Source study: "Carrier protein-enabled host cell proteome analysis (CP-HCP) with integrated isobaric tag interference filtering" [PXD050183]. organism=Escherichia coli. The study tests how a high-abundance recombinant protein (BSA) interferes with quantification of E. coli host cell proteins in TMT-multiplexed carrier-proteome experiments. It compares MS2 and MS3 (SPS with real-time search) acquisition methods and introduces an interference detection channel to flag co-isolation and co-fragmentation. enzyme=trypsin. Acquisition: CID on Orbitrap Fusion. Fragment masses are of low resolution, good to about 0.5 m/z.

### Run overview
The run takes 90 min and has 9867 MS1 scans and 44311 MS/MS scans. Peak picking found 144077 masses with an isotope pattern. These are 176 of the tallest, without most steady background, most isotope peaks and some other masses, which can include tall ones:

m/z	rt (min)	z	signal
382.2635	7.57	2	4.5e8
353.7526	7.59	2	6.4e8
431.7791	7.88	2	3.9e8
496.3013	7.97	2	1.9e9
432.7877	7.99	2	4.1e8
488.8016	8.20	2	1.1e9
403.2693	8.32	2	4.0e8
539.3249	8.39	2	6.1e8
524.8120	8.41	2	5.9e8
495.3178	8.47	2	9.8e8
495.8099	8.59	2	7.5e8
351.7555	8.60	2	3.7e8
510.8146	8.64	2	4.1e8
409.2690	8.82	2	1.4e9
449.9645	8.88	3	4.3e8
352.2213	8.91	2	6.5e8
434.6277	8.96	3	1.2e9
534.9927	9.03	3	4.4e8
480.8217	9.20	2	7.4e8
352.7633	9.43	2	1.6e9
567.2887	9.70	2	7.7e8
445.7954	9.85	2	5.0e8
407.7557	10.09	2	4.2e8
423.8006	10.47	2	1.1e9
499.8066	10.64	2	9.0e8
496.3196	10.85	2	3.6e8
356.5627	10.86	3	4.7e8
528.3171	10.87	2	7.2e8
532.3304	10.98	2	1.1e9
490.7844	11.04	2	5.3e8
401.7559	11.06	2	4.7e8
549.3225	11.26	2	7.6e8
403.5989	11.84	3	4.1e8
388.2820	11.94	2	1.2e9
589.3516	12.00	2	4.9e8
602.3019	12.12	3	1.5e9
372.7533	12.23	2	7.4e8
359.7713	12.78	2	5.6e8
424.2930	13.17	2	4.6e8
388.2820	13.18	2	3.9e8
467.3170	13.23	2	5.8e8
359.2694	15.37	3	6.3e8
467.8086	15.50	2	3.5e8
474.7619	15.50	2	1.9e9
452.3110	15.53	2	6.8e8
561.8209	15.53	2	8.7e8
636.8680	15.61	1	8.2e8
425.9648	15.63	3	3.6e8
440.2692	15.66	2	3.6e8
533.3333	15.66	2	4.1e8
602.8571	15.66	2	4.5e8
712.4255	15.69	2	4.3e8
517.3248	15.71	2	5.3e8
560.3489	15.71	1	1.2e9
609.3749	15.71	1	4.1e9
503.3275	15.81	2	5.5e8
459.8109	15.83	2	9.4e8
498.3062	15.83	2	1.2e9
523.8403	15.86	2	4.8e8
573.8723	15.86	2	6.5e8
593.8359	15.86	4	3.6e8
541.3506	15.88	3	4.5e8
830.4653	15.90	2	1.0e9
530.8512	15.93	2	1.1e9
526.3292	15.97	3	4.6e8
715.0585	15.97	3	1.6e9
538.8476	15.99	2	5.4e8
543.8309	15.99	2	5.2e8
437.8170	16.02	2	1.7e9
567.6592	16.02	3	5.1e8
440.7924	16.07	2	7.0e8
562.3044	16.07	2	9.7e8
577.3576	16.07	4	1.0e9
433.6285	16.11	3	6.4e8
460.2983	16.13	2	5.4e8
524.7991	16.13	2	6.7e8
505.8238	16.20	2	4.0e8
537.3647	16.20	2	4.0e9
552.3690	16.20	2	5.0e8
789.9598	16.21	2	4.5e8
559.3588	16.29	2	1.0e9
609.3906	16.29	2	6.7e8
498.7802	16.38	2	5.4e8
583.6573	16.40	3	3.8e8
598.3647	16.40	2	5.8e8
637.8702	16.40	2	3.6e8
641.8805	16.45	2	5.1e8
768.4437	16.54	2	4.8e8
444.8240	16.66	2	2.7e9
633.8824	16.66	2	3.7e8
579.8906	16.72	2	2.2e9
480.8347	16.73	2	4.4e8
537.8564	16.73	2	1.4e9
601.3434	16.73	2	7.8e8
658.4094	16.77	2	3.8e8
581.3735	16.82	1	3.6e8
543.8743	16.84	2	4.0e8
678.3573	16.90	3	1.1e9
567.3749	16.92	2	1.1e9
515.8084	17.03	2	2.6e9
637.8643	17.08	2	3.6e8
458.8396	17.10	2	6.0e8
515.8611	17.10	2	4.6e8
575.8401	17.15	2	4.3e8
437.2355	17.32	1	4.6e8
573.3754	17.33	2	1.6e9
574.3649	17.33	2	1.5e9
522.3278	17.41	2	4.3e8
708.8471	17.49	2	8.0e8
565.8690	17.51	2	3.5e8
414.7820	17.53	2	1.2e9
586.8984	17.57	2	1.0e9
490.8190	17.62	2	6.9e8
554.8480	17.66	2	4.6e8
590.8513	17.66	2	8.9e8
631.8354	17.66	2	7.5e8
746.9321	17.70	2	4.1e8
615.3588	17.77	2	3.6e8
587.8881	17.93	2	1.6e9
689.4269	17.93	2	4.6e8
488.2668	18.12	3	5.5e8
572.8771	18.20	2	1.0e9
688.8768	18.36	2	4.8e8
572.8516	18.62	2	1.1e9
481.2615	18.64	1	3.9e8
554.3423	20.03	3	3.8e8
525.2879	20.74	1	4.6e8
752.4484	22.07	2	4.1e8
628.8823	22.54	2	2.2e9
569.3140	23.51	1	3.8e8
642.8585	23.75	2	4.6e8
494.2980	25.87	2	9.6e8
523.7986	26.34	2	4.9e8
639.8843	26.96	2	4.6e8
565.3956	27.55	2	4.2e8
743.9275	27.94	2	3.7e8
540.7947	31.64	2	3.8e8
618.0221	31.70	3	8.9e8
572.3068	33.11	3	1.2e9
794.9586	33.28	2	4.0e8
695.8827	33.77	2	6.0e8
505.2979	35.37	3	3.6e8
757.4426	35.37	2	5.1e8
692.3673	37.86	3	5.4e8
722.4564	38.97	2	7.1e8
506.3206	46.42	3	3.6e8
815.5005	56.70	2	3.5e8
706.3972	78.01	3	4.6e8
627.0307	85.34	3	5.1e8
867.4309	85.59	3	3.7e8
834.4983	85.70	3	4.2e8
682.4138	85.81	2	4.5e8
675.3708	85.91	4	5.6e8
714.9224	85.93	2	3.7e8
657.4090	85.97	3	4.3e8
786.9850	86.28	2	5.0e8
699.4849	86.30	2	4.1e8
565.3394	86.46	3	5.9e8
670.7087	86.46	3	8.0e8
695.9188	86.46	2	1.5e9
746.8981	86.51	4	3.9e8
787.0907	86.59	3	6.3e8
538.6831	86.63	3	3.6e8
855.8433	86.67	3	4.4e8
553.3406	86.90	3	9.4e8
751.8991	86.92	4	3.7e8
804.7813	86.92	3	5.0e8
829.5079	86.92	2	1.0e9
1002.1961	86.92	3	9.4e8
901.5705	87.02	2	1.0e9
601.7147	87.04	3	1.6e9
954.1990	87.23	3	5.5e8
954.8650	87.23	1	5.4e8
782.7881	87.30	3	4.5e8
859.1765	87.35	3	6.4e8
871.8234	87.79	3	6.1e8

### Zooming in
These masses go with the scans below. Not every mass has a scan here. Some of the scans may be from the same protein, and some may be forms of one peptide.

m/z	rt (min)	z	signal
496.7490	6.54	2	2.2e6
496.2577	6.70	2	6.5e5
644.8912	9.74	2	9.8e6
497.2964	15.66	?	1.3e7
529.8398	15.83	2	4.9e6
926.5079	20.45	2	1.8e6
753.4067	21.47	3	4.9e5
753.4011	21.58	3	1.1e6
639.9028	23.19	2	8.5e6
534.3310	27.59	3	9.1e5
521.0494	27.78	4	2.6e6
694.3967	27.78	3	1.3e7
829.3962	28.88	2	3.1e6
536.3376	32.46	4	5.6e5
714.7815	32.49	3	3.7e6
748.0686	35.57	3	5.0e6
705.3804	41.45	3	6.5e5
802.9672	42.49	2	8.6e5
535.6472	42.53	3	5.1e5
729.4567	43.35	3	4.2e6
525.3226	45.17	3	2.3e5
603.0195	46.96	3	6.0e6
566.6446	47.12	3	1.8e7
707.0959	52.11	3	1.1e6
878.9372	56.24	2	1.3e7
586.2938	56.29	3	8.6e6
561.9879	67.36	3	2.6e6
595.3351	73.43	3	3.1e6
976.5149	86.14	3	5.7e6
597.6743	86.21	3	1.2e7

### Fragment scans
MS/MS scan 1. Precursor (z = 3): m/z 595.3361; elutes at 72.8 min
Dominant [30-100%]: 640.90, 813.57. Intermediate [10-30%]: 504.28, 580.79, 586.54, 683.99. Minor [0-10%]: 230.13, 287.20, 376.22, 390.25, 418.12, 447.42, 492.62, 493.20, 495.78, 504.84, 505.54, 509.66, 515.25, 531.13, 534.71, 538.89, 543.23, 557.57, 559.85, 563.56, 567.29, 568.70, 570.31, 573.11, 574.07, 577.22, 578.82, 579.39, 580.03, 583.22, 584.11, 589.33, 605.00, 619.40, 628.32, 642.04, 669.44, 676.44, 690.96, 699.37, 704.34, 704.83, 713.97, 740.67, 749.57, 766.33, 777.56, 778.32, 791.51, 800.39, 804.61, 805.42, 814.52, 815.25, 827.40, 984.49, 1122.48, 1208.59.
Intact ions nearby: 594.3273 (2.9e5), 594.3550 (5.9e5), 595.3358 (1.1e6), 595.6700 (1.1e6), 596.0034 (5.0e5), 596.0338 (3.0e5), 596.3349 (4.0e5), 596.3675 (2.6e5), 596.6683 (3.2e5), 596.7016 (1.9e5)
Candidate: (tmt)-GMPIATPVFDGAK(tmt), carrying a sodium ion in place of a proton (+21.982 Da) at an undetermined site
Estimated confidence: 90%
Ions assigned: 640.90 b10++; 683.99 y11++; 504.28 y3; 376.22 y1; 418.12 b2; 749.57 y12++; 578.82 y9++; 669.44 b11++; 628.32 b4; 704.83 b12++; 287.20 b1; 984.49 y7; 390.25 a2; 699.37 b5; 800.39 b6; 515.25 b3; 492.62 y7++

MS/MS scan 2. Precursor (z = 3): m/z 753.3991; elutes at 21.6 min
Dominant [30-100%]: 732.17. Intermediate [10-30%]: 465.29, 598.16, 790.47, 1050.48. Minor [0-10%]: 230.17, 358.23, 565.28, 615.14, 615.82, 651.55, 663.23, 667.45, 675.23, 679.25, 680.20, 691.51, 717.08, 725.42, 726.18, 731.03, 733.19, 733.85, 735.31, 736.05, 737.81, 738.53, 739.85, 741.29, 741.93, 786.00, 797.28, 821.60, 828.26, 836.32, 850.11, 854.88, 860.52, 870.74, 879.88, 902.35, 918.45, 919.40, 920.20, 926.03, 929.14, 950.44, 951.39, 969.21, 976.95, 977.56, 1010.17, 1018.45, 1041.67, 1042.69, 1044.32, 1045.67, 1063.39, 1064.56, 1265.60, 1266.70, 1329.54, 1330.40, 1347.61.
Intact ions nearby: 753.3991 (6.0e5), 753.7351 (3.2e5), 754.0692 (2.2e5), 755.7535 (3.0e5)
Candidate: (tmt)-QK(tmt)VDLSTFSDEEVM(ox)R
Estimated confidence: 99%
Ions assigned: 465.29 b4++; 790.47 b10++; 919.40 b12++; 679.25 y5; 1329.54 y11; 854.88 b11++; 969.21 b13++; 615.82 b7++; 1330.40 y11 isotope

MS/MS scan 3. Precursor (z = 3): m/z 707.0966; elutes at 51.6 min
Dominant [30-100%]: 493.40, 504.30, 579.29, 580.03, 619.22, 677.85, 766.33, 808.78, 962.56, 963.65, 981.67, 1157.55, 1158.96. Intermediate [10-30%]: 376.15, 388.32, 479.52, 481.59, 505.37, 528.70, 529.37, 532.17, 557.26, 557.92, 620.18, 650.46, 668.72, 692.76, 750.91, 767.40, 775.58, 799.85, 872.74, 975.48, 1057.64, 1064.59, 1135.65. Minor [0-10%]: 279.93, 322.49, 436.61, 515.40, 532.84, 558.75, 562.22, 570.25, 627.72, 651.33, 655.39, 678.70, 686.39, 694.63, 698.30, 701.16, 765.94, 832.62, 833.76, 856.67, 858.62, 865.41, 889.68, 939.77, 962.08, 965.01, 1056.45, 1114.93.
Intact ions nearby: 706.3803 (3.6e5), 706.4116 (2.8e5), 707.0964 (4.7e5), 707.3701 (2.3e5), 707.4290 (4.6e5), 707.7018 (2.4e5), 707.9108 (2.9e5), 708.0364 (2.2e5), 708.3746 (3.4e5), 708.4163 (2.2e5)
Compared with scan 1, this peptide measures about 335.28 Da heavier. The peaks in common include scan 1's y1 and y3. Shifted by that mass, divided by the ion's charge: scan 1's b10++ to 808.78 (b11++ here), b12++ to 872.74 (b13++ here).
Candidate: (tmt)-K(tmt)GMPIATPVFDGAK(tmt)
Estimated confidence: 99%
Ions assigned: 579.29 b7++; 808.78 b11++; 962.56 y7; 677.85 b9++; 504.30 y3; 766.33 y5; 619.22 y4; 1157.55 b7; 493.40 b5++; 767.40 y5 isotope; 528.70 b6++; 872.74 b13++; 481.59 y7++; 388.32 b3++; 505.37 y3 isotope; 532.17 y8++; 750.91 b10++; 620.18 y4 isotope; 775.58 b3; 376.15 y1; 865.41 y6; 570.25 b7-H2O++; 701.16 prec-H2O+++; 1056.45 b6

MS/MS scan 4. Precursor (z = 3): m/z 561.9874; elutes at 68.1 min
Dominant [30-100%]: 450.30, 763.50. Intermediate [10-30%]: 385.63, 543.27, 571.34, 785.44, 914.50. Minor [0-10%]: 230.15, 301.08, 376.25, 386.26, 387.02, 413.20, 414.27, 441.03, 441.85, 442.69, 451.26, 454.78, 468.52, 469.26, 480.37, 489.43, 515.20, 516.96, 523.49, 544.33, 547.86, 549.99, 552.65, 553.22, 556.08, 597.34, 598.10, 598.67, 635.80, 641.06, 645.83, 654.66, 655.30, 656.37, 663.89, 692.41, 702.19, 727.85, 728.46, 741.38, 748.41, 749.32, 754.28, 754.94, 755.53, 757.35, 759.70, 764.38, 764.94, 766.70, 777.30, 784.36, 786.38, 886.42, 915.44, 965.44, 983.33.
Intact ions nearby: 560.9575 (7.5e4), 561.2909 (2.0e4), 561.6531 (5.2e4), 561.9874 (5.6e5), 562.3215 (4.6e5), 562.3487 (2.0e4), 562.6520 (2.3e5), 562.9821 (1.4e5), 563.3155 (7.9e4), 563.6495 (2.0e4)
Candidate: (tmt)-ALEIEEMQLK(tmt) with a sodium ion in place of a proton (+21.982 Da); the site is not settled
Estimated confidence: 90%
Ions assigned: 450.30 y5++; 785.44 b5; 571.34 y7++; 543.27 b3; 376.25 y1; 748.41 y4; 386.26 a2; 692.41 y9++; 786.38 b5 isotope; 749.32 y4 isotope; 544.33 b3 isotope; 635.80 y8++; 656.37 b4; 489.43 y2; 301.08 b1

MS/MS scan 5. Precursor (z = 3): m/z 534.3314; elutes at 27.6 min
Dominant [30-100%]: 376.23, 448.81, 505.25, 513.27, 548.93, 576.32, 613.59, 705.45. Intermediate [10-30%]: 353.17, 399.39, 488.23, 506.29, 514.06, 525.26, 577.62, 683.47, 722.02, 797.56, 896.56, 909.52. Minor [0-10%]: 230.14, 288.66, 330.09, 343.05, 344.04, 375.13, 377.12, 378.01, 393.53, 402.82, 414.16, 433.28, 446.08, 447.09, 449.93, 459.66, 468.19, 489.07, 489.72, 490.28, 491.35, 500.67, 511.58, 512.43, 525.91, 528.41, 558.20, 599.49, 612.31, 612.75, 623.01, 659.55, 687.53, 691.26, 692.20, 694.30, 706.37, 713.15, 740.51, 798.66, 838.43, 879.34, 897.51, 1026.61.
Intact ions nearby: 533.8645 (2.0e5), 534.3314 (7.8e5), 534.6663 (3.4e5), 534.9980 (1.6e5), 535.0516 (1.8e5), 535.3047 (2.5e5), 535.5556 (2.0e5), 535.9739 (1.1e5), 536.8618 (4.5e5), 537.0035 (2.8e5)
Candidate: (tmt)-AVLVAGGVEAEK(tmt)
Estimated confidence: 99%
Ions assigned: 448.81 b8++; 513.27 b9++ or b3; 613.59 b11++; 548.93 b10++; 376.23 y1; 505.25 y2; 576.32 y3; 705.45 y4; 797.56 b7; 896.56 b8; 399.39 b7++; 488.23 y2-NH3; 353.17 y4++; 506.29 y2 isotope; 683.47 b5; 798.66 b7 isotope; 377.12 y1 isotope; 897.51 b8 isotope; 612.31 b4; 740.51 b6; 706.37 y4 isotope; 288.66 y3++; 489.07 y2-NH3 isotope

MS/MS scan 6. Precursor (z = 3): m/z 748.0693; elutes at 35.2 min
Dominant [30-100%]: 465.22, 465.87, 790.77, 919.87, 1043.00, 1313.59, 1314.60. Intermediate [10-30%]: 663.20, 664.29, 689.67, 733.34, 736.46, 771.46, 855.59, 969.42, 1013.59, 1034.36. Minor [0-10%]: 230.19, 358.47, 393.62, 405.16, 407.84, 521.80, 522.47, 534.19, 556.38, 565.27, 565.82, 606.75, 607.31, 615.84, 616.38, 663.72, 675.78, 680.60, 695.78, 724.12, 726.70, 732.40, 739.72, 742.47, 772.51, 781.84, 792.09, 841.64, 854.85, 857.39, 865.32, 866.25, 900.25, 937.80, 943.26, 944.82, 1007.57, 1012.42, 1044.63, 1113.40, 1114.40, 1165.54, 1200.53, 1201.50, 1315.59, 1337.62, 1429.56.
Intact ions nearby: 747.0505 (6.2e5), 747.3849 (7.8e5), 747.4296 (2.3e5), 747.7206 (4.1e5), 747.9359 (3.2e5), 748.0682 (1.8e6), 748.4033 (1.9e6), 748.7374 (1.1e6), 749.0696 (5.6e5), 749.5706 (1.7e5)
Relative to scan 2, the neutral mass is about 15.99 Da lighter. Recurring here: scan 2's b4++, b7++, b10++, b11++, b12++ and b13++. Shifted by that mass: that scan's y5 to 663.20, y11 to 1313.59.
Candidate: (tmt)-QK(tmt)VDLSTFSDEEVMR
Estimated confidence: 99%
Ions assigned: 465.22 b4++; 790.77 b10++; 919.87 b12++; 1313.59 y11; 1314.60 y11 isotope; 663.20 y5; 969.42 b13++; 1034.36 b14++; 689.67 b8++; 733.34 b9++; 943.26 y14++; 781.84 b10-H2O++ or b10-NH3++; 854.85 b11++; 865.32 y7; 615.84 b7++; 407.84 b3++; 1012.42 y8; 521.80 b5++; 1200.53 y10; 1201.50 y10 isotope; 405.16 y3; 866.25 y7 isotope; 534.19 y4; 1113.40 y9

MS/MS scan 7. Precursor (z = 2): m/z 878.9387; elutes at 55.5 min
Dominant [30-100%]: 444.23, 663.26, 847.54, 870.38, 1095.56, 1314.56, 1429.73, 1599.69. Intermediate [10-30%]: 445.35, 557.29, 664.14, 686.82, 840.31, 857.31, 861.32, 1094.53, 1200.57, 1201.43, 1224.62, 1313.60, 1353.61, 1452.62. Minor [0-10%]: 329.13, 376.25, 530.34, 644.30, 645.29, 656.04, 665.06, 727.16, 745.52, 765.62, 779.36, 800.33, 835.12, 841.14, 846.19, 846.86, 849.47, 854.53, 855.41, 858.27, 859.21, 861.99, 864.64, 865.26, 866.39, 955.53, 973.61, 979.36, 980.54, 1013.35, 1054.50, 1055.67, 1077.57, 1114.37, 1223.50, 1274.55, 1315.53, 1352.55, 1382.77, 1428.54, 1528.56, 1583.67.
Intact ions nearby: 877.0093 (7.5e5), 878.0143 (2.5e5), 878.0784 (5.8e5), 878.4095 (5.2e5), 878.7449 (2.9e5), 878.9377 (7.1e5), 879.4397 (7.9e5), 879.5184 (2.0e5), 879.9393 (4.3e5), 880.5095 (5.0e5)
Compared with scan 6, this peptide measures about 485.32 Da lighter. The peaks in common include scan 6's y5, y7, y10 and y11.
Candidate: (tmt)-VDLSTFSDEEVMR
Estimated confidence: 99%
Ions assigned: 663.26 y5; 444.23 b2; 870.38 prec-H2O++; 1094.53 b8; 1313.60 y11; 1200.57 y10; 557.29 b3; 644.30 b4; 1352.55 b10; 745.52 b5; 1223.50 b9; 1428.54 y12; 865.26 y7; 329.13 b1; 979.36 b7

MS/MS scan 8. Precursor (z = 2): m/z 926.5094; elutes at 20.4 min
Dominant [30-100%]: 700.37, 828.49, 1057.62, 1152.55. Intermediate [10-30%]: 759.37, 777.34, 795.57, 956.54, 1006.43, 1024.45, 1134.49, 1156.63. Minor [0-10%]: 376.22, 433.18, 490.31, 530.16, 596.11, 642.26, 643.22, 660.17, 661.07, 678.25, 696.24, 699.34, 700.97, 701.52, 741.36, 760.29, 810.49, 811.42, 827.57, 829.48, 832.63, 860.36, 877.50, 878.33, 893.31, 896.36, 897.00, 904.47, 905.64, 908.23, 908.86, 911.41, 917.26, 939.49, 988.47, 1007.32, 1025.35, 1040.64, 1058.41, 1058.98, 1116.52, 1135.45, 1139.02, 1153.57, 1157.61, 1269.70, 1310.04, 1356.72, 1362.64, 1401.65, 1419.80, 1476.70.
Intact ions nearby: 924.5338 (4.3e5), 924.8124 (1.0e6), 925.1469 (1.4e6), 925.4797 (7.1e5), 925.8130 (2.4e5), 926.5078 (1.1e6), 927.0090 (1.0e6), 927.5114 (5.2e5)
Candidate: STGSYSLVTQQPLGGK(tmt)
Estimated confidence: 99%
Ions assigned: 700.37 y5; 1057.62 y8; 1152.55 b11; 828.49 y6; 1156.63 y9; 956.54 y7; 1134.49 b11-H2O; 1024.45 b10; 1006.43 b10-H2O; 777.34 b8-H2O; 811.42 y6-NH3; 1356.72 y11; 490.31 y3; 1362.64 b13; 878.33 b9-H2O; 896.36 b9; 678.25 b7-H2O; 939.49 y7-NH3; 1269.70 y10; 829.48 y6 isotope; 1153.57 b11 isotope; 433.18 y2; 1007.32 b10-H2O isotope; 1157.61 y9 isotope; 1040.64 y8-NH3; 376.22 y1; 1419.80 b14; 1476.70 b15; 810.49 y6-H2O; 1025.35 b10 isotope; 696.24 b7; 1401.65 b14-H2O

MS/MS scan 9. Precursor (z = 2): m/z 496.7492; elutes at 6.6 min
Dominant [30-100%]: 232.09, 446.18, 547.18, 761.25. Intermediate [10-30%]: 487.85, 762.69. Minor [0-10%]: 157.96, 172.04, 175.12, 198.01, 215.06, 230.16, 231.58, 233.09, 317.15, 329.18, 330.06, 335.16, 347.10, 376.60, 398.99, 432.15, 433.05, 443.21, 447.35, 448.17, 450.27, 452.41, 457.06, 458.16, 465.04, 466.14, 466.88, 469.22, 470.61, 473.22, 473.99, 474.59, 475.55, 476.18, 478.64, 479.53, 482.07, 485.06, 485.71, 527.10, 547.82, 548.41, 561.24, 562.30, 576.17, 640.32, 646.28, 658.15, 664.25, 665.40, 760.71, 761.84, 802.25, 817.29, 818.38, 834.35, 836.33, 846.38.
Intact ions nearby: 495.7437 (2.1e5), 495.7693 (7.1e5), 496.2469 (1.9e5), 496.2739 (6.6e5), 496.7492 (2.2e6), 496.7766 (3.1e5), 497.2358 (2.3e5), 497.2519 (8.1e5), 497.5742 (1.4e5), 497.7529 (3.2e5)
Candidate: (tmt)-SDDVN(deam)GR
Estimated confidence: 99%
Ions assigned: 761.25 b5; 232.09 y2; 547.18 b3; 446.18 y4; 487.85 prec-H2O++; 646.28 b4; 561.24 y5; 432.15 b2; 818.38 b6; 175.12 y1; 347.10 y3; 447.35 y4 isotope; 215.06 y2-NH3; 157.96 y1-NH3; 433.05 b2 isotope; 562.30 y5 isotope

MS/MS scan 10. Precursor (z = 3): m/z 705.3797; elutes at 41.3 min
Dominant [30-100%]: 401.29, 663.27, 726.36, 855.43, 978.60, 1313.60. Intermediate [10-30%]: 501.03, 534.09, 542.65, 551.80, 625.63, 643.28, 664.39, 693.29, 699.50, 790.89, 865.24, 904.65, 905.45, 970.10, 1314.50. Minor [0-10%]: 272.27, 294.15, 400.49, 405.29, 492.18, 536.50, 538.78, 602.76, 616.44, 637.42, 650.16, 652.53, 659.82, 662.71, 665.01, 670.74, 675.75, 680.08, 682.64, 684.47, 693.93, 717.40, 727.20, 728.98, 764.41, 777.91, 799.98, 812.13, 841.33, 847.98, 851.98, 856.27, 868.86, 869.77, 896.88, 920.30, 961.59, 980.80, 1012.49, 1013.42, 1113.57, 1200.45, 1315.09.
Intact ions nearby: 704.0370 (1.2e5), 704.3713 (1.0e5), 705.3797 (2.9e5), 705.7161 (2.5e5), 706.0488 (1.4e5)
Relative to scan 6, this peptide measures about 128.07 Da lighter. Recurring here: scan 6's y3, y4, y5, y7, y8, y9, y10 and y11. Shifted by that mass, divided by the ion's charge: scan 6's b4++ to 401.29 (b3++ here), b7++ to 551.80 (b6++ here), b8++ to 625.63 (b7++ here), b10++ to 726.36 (b9++ here), b11++ to 790.89 (b10++ here).
Candidate: (tmt)-K(tmt)VDLSTFSDEEVMR
Estimated confidence: 99%
Ions assigned: 401.29 b3++; 855.43 b11++; 663.27 y5; 726.36 b9++; 1313.60 y11; 790.89 b10++; 625.63 b7++; 905.45 b12++; 551.80 b6++; 664.39 y5 isotope; 1314.50 y11 isotope; 534.09 y4; 699.50 prec-H2O+++; 865.24 y7; 659.82 b8-H2O++; 717.40 b9-H2O++; 405.29 y3; 294.15 b1++; 1113.57 y9; 616.44 b7-H2O++; 961.59 b13-H2O++; 1200.45 y10; 1012.49 y8; 764.41 y13++

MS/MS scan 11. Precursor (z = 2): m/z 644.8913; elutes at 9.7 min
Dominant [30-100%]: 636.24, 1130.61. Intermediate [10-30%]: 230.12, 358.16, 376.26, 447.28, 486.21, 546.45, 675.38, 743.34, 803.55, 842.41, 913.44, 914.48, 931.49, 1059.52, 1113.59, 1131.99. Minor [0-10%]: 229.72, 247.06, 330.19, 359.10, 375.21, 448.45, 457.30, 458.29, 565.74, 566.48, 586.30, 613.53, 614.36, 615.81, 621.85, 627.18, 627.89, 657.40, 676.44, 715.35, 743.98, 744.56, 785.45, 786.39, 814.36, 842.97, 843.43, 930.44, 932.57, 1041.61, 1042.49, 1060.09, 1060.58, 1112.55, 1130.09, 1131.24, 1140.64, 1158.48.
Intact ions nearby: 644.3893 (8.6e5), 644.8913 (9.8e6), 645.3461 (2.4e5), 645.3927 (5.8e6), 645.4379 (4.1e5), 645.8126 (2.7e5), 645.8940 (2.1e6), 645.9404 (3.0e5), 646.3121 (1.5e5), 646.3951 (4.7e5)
Candidate: (tmt)-QQQEVAK(tmt)
Estimated confidence: 99%
Ions assigned: 636.24 prec-H2O++; 931.49 y6; 743.34 b4; 913.44 b6; 447.28 y2; 546.45 y3; 842.41 b5; 358.16 b1; 376.26 y1; 803.55 y5; 675.38 y4; 486.21 b2; 614.36 b3; 330.19 a1; 786.39 y5-NH3; 715.35 a4; 932.57 y6 isotope; 586.30 a3; 814.36 a5; 458.29 a2; 785.45 y5-H2O; 448.45 y2 isotope; 359.10 b1 isotope; 676.44 y4 isotope

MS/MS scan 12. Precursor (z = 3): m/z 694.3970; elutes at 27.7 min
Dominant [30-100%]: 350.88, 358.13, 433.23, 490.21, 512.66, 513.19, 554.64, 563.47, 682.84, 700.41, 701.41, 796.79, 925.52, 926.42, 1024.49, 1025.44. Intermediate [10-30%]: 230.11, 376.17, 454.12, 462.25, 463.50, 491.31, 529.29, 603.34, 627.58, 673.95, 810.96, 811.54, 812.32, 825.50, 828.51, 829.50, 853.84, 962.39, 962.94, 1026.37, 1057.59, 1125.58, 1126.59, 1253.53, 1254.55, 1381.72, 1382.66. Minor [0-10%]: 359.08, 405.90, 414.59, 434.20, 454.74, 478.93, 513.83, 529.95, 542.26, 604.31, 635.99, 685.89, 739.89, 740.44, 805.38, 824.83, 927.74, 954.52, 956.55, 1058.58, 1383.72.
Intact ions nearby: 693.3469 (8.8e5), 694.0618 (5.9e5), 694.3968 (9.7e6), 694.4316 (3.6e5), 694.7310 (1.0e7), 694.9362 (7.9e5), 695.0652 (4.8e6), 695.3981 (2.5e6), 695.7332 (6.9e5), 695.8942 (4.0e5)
Against scan 8, the neutral mass is about 229.16 Da heavier. The peaks in common include scan 8's y1, y2, y3, y5, y6, y7 and y8. Shifted by that mass: that scan's b7 to 925.52, b9 to 1125.58, b10 to 1253.53, b11 to 1381.72.
Candidate: (tmt)-STGSYSLVTQQPLGGK(tmt)
Estimated confidence: 99%
Ions assigned: 1024.49 b8; 1025.44 b8 isotope; 563.47 b9++; 490.21 y3; 350.88 y5++; 513.19 b8++; 925.52 b7; 700.41 y5; 433.23 y2; 796.79 b13++; 828.51 y6; 1382.66 b11 isotope; 1381.72 b11; 491.31 y3 isotope; 1125.58 b9; 529.29 y8++; 627.58 b10++; 1126.59 b9 isotope; 829.50 y6 isotope; 603.34 y4; 811.54 y6-NH3; 853.84 b15++; 1253.53 b10; 1057.59 y8; 376.17 y1; 1254.55 b10 isotope; 478.93 y7++; 824.83 b14++; 739.89 b12++; 604.31 y4 isotope; 434.20 y2 isotope; 1058.58 y8 isotope; 956.55 y7

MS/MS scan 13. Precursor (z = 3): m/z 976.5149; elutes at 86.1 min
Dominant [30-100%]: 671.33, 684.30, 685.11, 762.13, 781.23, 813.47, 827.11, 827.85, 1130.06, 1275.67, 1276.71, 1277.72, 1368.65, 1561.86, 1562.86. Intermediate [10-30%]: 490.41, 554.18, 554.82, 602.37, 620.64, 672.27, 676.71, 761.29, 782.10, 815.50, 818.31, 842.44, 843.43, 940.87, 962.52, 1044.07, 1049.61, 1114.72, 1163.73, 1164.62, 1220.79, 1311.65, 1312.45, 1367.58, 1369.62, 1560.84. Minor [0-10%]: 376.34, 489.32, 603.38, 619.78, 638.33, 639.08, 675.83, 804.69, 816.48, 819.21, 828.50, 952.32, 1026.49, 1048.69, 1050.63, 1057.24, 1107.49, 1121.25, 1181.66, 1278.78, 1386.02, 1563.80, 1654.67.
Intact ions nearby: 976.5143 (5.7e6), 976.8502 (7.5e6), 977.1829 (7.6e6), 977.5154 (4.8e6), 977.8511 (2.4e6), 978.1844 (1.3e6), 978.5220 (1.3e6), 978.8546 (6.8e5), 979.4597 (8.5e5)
Candidate: (tmt)-NIVDGNHQMEPGMPESFNVLLK(tmt)
Estimated confidence: 99%
Ions assigned: 1276.71 b21++; 1275.67 y9; 781.23 y12++; 827.11 b13++; 684.30 b10++; 671.33 b4; 1367.58 b10; 602.37 y3; 1560.84 y12; 672.27 b4 isotope; 761.29 b12++; 815.50 y5; 842.44 b6; 1163.73 b19++; 554.18 b8++; 1049.61 y7; 962.52 y6; 490.41 b7++; 619.78 b9++; 489.32 y2; 638.33 y9++; 816.48 y5 isotope; 1050.63 y7 isotope; 603.38 y3 isotope; 1057.24 b17++; 376.34 y1; 1107.49 b8

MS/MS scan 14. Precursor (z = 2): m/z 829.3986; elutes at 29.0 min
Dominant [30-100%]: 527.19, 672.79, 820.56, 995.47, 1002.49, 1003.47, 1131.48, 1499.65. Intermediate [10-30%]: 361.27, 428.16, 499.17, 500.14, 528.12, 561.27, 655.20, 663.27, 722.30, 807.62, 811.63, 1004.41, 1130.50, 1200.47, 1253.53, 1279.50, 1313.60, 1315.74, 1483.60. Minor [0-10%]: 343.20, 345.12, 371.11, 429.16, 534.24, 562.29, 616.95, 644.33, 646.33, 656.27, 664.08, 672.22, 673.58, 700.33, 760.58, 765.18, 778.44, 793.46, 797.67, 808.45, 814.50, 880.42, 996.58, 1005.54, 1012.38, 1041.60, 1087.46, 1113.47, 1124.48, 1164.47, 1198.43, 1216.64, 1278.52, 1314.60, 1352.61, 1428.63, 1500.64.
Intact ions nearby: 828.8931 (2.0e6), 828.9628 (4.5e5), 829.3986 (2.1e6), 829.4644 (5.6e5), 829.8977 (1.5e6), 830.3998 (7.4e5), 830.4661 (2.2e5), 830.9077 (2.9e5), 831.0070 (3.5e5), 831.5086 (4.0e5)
Against scan 7, the neutral mass is about 99.08 Da lighter. Shared peaks include that scan's y5, y10 and y11. Shifted by that mass: that scan's b2 to 345.12 (b1 here), b5 to 646.33 (b4 here), b7 to 880.42 (b6 here), b8 to 995.47 (b7 here), b9 to 1124.48 (b8 here).
Candidate: (tmt)-DLSTFSDEEVMR
Estimated confidence: 99%
Ions assigned: 527.19 b3-H2O; 820.56 prec-H2O++; 995.47 b7; 663.27 y5; 1483.60 b11; 1200.47 y10; 1253.53 b9; 1313.60 y11; 778.44 y6; 345.12 b1; 1113.47 y9; 1352.61 b10; 793.46 b5; 1124.48 b8; 534.24 y4; 664.08 y5 isotope; 1012.38 y8; 880.42 b6; 996.58 b7 isotope; 646.33 b4; 1314.60 y11 isotope

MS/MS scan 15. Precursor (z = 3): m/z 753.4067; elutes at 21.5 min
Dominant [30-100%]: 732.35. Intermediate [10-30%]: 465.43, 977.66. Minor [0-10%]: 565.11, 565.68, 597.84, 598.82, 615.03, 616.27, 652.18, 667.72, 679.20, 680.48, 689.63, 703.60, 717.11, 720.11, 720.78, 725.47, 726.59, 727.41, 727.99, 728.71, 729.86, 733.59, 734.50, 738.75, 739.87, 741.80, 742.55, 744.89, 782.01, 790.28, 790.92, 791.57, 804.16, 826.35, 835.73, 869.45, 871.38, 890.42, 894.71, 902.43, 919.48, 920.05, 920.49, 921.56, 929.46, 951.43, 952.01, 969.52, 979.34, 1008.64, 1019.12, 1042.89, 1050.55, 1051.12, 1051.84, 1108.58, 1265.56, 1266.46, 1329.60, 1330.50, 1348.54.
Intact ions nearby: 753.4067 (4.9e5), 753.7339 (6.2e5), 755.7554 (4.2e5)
The same precursor as scan 2 and at about the same time. Shared peaks include scan 2's b4++, b12++, y5 and y11.
Candidate: (tmt)-QK(tmt)VDLSTFSDEEVM(ox)R
Estimated confidence: 90%
Ions assigned: 465.43 b4++; 919.48 b12++; 1329.60 y11; 679.20 y5; 680.48 b8-H2O++; 1330.50 y11 isotope

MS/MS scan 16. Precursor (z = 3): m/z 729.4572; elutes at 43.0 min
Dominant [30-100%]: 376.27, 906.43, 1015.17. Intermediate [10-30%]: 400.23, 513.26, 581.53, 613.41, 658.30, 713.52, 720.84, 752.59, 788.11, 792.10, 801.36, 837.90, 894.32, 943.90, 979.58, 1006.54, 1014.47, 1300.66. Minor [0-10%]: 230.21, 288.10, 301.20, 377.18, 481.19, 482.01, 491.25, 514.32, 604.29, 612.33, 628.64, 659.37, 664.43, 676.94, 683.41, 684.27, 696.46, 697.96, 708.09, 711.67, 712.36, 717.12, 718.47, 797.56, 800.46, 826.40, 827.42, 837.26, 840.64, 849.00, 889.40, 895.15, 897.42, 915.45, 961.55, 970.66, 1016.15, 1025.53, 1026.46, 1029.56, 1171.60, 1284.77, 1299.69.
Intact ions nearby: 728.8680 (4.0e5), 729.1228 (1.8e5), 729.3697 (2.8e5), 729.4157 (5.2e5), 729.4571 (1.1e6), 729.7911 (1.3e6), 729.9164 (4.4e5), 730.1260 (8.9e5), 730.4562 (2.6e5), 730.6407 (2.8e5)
Relative to scan 5, the neutral mass is about 585.38 Da heavier. Recurring here: that scan's b4, b5, b7, b11++ and y1. Shifted by that mass, divided by the ion's charge: scan 5's y3++ to 581.53 (y6++ here).
Candidate: (tmt)-AVLVAGGVEAEK(tmt)LDK(tmt)
Estimated confidence: 99%
Ions assigned: 906.43 b14++; 376.27 y1; 788.11 y11++; 894.32 y13++; 943.90 y14++; 581.53 y6++; 752.59 y10++; 837.90 y12++; 792.10 b12++; 513.26 b3; 400.23 b2; 613.41 b11++; 612.33 b4; 683.41 b5; 1025.53 b9; 301.20 b1; 481.19 y4++; 961.55 y4; 377.18 y1 isotope; 514.32 b3 isotope; 797.56 b7; 849.00 b13++; 1026.46 b9 isotope; 604.29 y3; 684.27 b5 isotope; 491.25 y2

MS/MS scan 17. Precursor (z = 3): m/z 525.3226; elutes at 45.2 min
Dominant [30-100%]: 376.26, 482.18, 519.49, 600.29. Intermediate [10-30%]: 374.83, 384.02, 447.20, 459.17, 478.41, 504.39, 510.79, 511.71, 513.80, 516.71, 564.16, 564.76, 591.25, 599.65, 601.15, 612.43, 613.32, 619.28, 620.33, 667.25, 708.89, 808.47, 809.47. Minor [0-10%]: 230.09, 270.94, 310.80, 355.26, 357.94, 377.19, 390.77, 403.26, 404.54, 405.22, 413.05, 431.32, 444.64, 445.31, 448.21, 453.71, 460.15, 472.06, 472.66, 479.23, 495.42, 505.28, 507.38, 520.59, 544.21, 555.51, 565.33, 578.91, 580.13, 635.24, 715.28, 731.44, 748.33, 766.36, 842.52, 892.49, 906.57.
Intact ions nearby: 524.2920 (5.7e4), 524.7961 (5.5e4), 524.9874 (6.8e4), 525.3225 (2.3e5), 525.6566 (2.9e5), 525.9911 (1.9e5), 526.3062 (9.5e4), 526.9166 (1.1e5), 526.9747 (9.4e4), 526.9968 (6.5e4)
Against scan 3, this peptide measures about 545.32 Da lighter. The peaks in common include that scan's y1, y3, y4 and y5. Shifted by that mass, divided by the ion's charge: scan 3's b7 to 612.43 (b4 here), b9++ to 405.22 (b6++ here), b10++ to 478.41 (b7++ here), b13++ to 600.29 (b10++ here).
Candidate: (tmt)-PIATPVFDGAK(tmt)
Estimated confidence: 99%
Ions assigned: 519.49 prec-H2O+++; 376.26 y1; 482.18 y7++; 600.29 b10++; 504.39 y3; 384.02 y5++; 564.76 b9++; 808.47 b6; 447.20 y2; 374.83 y5-H2O++; 478.41 b7++; 619.28 y4; 612.43 b4; 377.19 y1 isotope; 405.22 b6++; 448.21 y2 isotope; 355.26 b5++; 505.28 y3 isotope; 766.36 y5

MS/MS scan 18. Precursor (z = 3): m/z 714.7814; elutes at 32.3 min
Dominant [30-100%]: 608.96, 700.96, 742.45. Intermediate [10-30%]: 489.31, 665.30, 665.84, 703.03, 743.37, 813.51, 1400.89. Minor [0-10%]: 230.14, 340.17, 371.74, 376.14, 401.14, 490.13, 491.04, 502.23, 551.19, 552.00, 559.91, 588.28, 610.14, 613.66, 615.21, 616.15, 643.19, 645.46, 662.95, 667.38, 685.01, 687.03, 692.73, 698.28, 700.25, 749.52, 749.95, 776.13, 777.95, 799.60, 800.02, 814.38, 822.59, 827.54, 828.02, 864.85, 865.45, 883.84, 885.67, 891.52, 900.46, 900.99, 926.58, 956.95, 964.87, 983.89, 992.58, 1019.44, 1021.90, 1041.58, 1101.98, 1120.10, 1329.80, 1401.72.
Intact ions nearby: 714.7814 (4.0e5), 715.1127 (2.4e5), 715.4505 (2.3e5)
Candidate: (tmt)-K(tmt)ITQGDDLAPGVLK(tmt)
Estimated confidence: 99%
Ions assigned: 700.96 b9++; 742.45 y5; 608.96 b7++; 665.30 b8++; 743.37 y5 isotope; 813.51 y6; 1400.89 b9; 489.31 y2; 551.19 b6++; 926.58 y7; 645.46 y4; 371.74 y5++; 883.84 b13++; 827.54 b12++; 777.95 b11++; 376.14 y1; 1041.58 y8; 588.28 y3; 1329.80 b8; 749.52 b10++; 1401.72 b9 isotope; 814.38 y6 isotope; 490.13 y2 isotope

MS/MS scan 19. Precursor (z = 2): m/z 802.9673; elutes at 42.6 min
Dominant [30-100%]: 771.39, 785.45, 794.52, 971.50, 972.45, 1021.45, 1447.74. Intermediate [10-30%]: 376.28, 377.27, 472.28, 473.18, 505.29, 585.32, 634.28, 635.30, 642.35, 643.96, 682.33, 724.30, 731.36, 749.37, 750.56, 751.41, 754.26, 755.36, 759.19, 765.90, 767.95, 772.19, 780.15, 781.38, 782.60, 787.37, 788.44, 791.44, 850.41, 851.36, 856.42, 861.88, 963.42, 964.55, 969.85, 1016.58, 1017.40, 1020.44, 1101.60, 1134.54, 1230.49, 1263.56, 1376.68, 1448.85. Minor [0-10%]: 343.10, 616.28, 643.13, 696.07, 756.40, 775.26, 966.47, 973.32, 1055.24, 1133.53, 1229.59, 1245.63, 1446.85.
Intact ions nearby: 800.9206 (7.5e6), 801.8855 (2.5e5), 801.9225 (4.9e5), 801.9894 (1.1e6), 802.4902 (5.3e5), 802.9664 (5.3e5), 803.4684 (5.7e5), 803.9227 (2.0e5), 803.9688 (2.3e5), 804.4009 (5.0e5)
Candidate: (tmt)-LELGLTDEEK(tmt)
Estimated confidence: 99%
Ions assigned: 971.50 b7; 634.28 y3; 376.28 y1; 472.28 b2; 749.37 y4; 850.41 y5; 1020.44 y7; 642.35 b4; 963.42 y6; 505.29 y2; 856.42 b6; 585.32 b3; 731.36 y4-H2O; 343.10 b1; 1133.53 y8; 1245.63 y9-NH3; 1229.59 b9

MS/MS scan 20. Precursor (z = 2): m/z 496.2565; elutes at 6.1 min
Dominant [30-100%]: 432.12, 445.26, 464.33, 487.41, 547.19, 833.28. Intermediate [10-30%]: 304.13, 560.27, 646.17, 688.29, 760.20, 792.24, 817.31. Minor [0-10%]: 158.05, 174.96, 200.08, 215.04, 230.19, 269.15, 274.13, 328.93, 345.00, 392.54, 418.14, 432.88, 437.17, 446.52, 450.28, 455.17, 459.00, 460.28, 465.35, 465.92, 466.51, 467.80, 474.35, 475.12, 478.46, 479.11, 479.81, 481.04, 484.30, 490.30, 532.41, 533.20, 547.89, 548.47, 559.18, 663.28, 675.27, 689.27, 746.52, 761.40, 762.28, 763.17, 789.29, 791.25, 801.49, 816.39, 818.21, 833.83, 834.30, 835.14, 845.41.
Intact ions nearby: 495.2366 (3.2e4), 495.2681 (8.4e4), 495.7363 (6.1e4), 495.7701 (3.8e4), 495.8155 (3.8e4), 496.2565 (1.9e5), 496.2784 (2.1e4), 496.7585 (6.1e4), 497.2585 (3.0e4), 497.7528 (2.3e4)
Against scan 9, this peptide measures about 0.99 Da lighter. Recurring here: scan 9's b2, b3, b4 and y1.
Candidate: (tmt)-SDDVNGR
Estimated confidence: 99%
Ions assigned: 487.41 prec-H2O++; 445.26 y4; 547.19 b3; 432.12 b2; 560.27 y5; 817.31 b6; 646.17 b4; 760.20 b5; 174.96 y1; 675.27 y6; 158.05 y1-NH3; 818.21 b6 isotope; 215.04 y2-NH3

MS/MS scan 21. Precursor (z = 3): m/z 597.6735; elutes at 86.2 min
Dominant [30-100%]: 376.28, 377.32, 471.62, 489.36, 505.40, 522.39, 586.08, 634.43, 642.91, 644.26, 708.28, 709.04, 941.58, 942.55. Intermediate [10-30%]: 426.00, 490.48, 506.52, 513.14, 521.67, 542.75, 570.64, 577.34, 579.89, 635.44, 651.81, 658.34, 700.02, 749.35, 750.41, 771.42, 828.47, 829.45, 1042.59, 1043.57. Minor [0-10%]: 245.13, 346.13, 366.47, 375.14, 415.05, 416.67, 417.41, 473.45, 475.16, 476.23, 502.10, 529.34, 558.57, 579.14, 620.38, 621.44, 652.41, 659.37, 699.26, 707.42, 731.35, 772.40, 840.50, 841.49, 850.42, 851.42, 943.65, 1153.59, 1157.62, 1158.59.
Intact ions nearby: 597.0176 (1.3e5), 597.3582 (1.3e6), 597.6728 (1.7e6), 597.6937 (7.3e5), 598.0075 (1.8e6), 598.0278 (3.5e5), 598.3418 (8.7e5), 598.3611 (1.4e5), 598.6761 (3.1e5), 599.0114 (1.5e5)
Compared with scan 19, this peptide measures about 186.08 Da heavier. Recurring here: scan 19's y1, y2, y3, y4 and y5. Moved by the same mass: scan 19's b1 to 529.34 (b2 here), b2 to 658.34 (b3 here), b3 to 771.42 (b4 here), b4 to 828.47 (b5 here), b6 to 1042.59 (b7 here).
Candidate: (tmt)-WLELGLTDEEK(tmt)
Estimated confidence: 99%
Ions assigned: 376.28 y1; 505.40 y2; 644.26 b9++; 471.62 b6++; 708.28 b10++; 941.58 b6; 377.32 y1 isotope; 634.43 y3; 426.00 y5++; 749.35 y4; 828.47 b5; 506.52 y2 isotope; 750.41 y4 isotope; 771.42 b4; 1042.59 b7; 658.34 b3; 850.42 y5; 473.45 y6-H2O++; 731.35 y4-H2O; 415.05 b5++; 851.42 y5 isotope; 375.14 y4++; 1157.62 b8; 529.34 b2

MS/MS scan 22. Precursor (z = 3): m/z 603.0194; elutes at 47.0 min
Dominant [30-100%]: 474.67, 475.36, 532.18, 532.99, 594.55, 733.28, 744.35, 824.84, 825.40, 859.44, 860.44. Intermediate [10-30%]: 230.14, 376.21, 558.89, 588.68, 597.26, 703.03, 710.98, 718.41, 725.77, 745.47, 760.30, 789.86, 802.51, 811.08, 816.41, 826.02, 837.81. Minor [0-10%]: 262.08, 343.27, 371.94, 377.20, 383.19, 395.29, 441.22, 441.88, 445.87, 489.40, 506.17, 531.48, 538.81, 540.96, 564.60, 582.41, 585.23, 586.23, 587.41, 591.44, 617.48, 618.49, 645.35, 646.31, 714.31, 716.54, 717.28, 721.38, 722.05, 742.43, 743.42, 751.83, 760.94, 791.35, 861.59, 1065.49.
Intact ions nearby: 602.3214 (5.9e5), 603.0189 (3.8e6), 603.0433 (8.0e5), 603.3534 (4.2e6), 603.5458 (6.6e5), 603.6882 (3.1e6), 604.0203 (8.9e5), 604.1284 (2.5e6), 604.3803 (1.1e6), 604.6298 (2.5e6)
Candidate: unidentified

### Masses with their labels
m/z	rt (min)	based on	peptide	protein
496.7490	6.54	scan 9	(tmt)-SDDVN(deam)GR	rpoB
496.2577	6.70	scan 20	(tmt)-SDDVNGR	rpoB
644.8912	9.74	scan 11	(tmt)-QQQEVAK(tmt)	rpoB
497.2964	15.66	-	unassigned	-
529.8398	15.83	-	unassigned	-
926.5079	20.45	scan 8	STGSYSLVTQQPLGGK(tmt)	rpoB
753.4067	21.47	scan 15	(tmt)-QK(tmt)VDLSTFSDEEVM(ox)R	rpoB
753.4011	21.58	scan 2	(tmt)-QK(tmt)VDLSTFSDEEVM(ox)R	rpoB
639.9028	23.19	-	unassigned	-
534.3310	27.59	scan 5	(tmt)-AVLVAGGVEAEK(tmt)	rpoB
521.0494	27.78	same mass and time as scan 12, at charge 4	(tmt)-STGSYSLVTQQPLGGK(tmt)	rpoB
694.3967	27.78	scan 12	(tmt)-STGSYSLVTQQPLGGK(tmt)	rpoB
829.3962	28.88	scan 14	(tmt)-DLSTFSDEEVMR	rpoB
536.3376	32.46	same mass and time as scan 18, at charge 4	(tmt)-K(tmt)ITQGDDLAPGVLK(tmt)	rpoB
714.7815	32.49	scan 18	(tmt)-K(tmt)ITQGDDLAPGVLK(tmt)	rpoB
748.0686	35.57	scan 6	(tmt)-QK(tmt)VDLSTFSDEEVMR	rpoB
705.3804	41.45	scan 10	(tmt)-K(tmt)VDLSTFSDEEVMR	rpoB
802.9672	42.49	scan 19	(tmt)-LELGLTDEEK(tmt)	rpoB
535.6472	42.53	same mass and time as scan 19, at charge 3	(tmt)-LELGLTDEEK(tmt)	rpoB
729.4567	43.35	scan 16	(tmt)-AVLVAGGVEAEK(tmt)LDK(tmt)	rpoB
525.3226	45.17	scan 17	(tmt)-PIATPVFDGAK(tmt)	rpoB
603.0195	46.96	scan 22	unassigned	-
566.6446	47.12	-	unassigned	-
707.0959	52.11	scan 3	(tmt)-K(tmt)GMPIATPVFDGAK(tmt)	rpoB
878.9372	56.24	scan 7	(tmt)-VDLSTFSDEEVMR	rpoB
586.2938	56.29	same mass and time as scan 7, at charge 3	(tmt)-VDLSTFSDEEVMR	rpoB
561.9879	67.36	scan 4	(tmt)-ALEIEEMQLK(tmt) with a sodium ion in place of a proton (+21.982 Da); the site is not settled	rpoB
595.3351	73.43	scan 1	(tmt)-GMPIATPVFDGAK(tmt) with a sodium ion in place of a proton (+21.982 Da) (unlocalised)	rpoB
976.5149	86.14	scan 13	(tmt)-NIVDGNHQMEPGMPESFNVLLK(tmt)	rpoB
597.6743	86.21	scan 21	(tmt)-WLELGLTDEEK(tmt)	rpoB

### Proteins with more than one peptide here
- Scans 1, 2, 3, 4, 5, 6, 7, 8, 9, 10, 11, 12, 13, 14, 15, 16, 17, 18, 19, 20 and 21: 17 peptides of DNA-directed RNA polymerase subunit beta (rpoB, P0A8V4). These scans cover residues 945-954, 977-991, 997-1007, 1035-1048, 1134-1140, 1157-1171, 1178-1191, 1247-1262, 1295-1301 and 1307-1328 of its 1342 residues.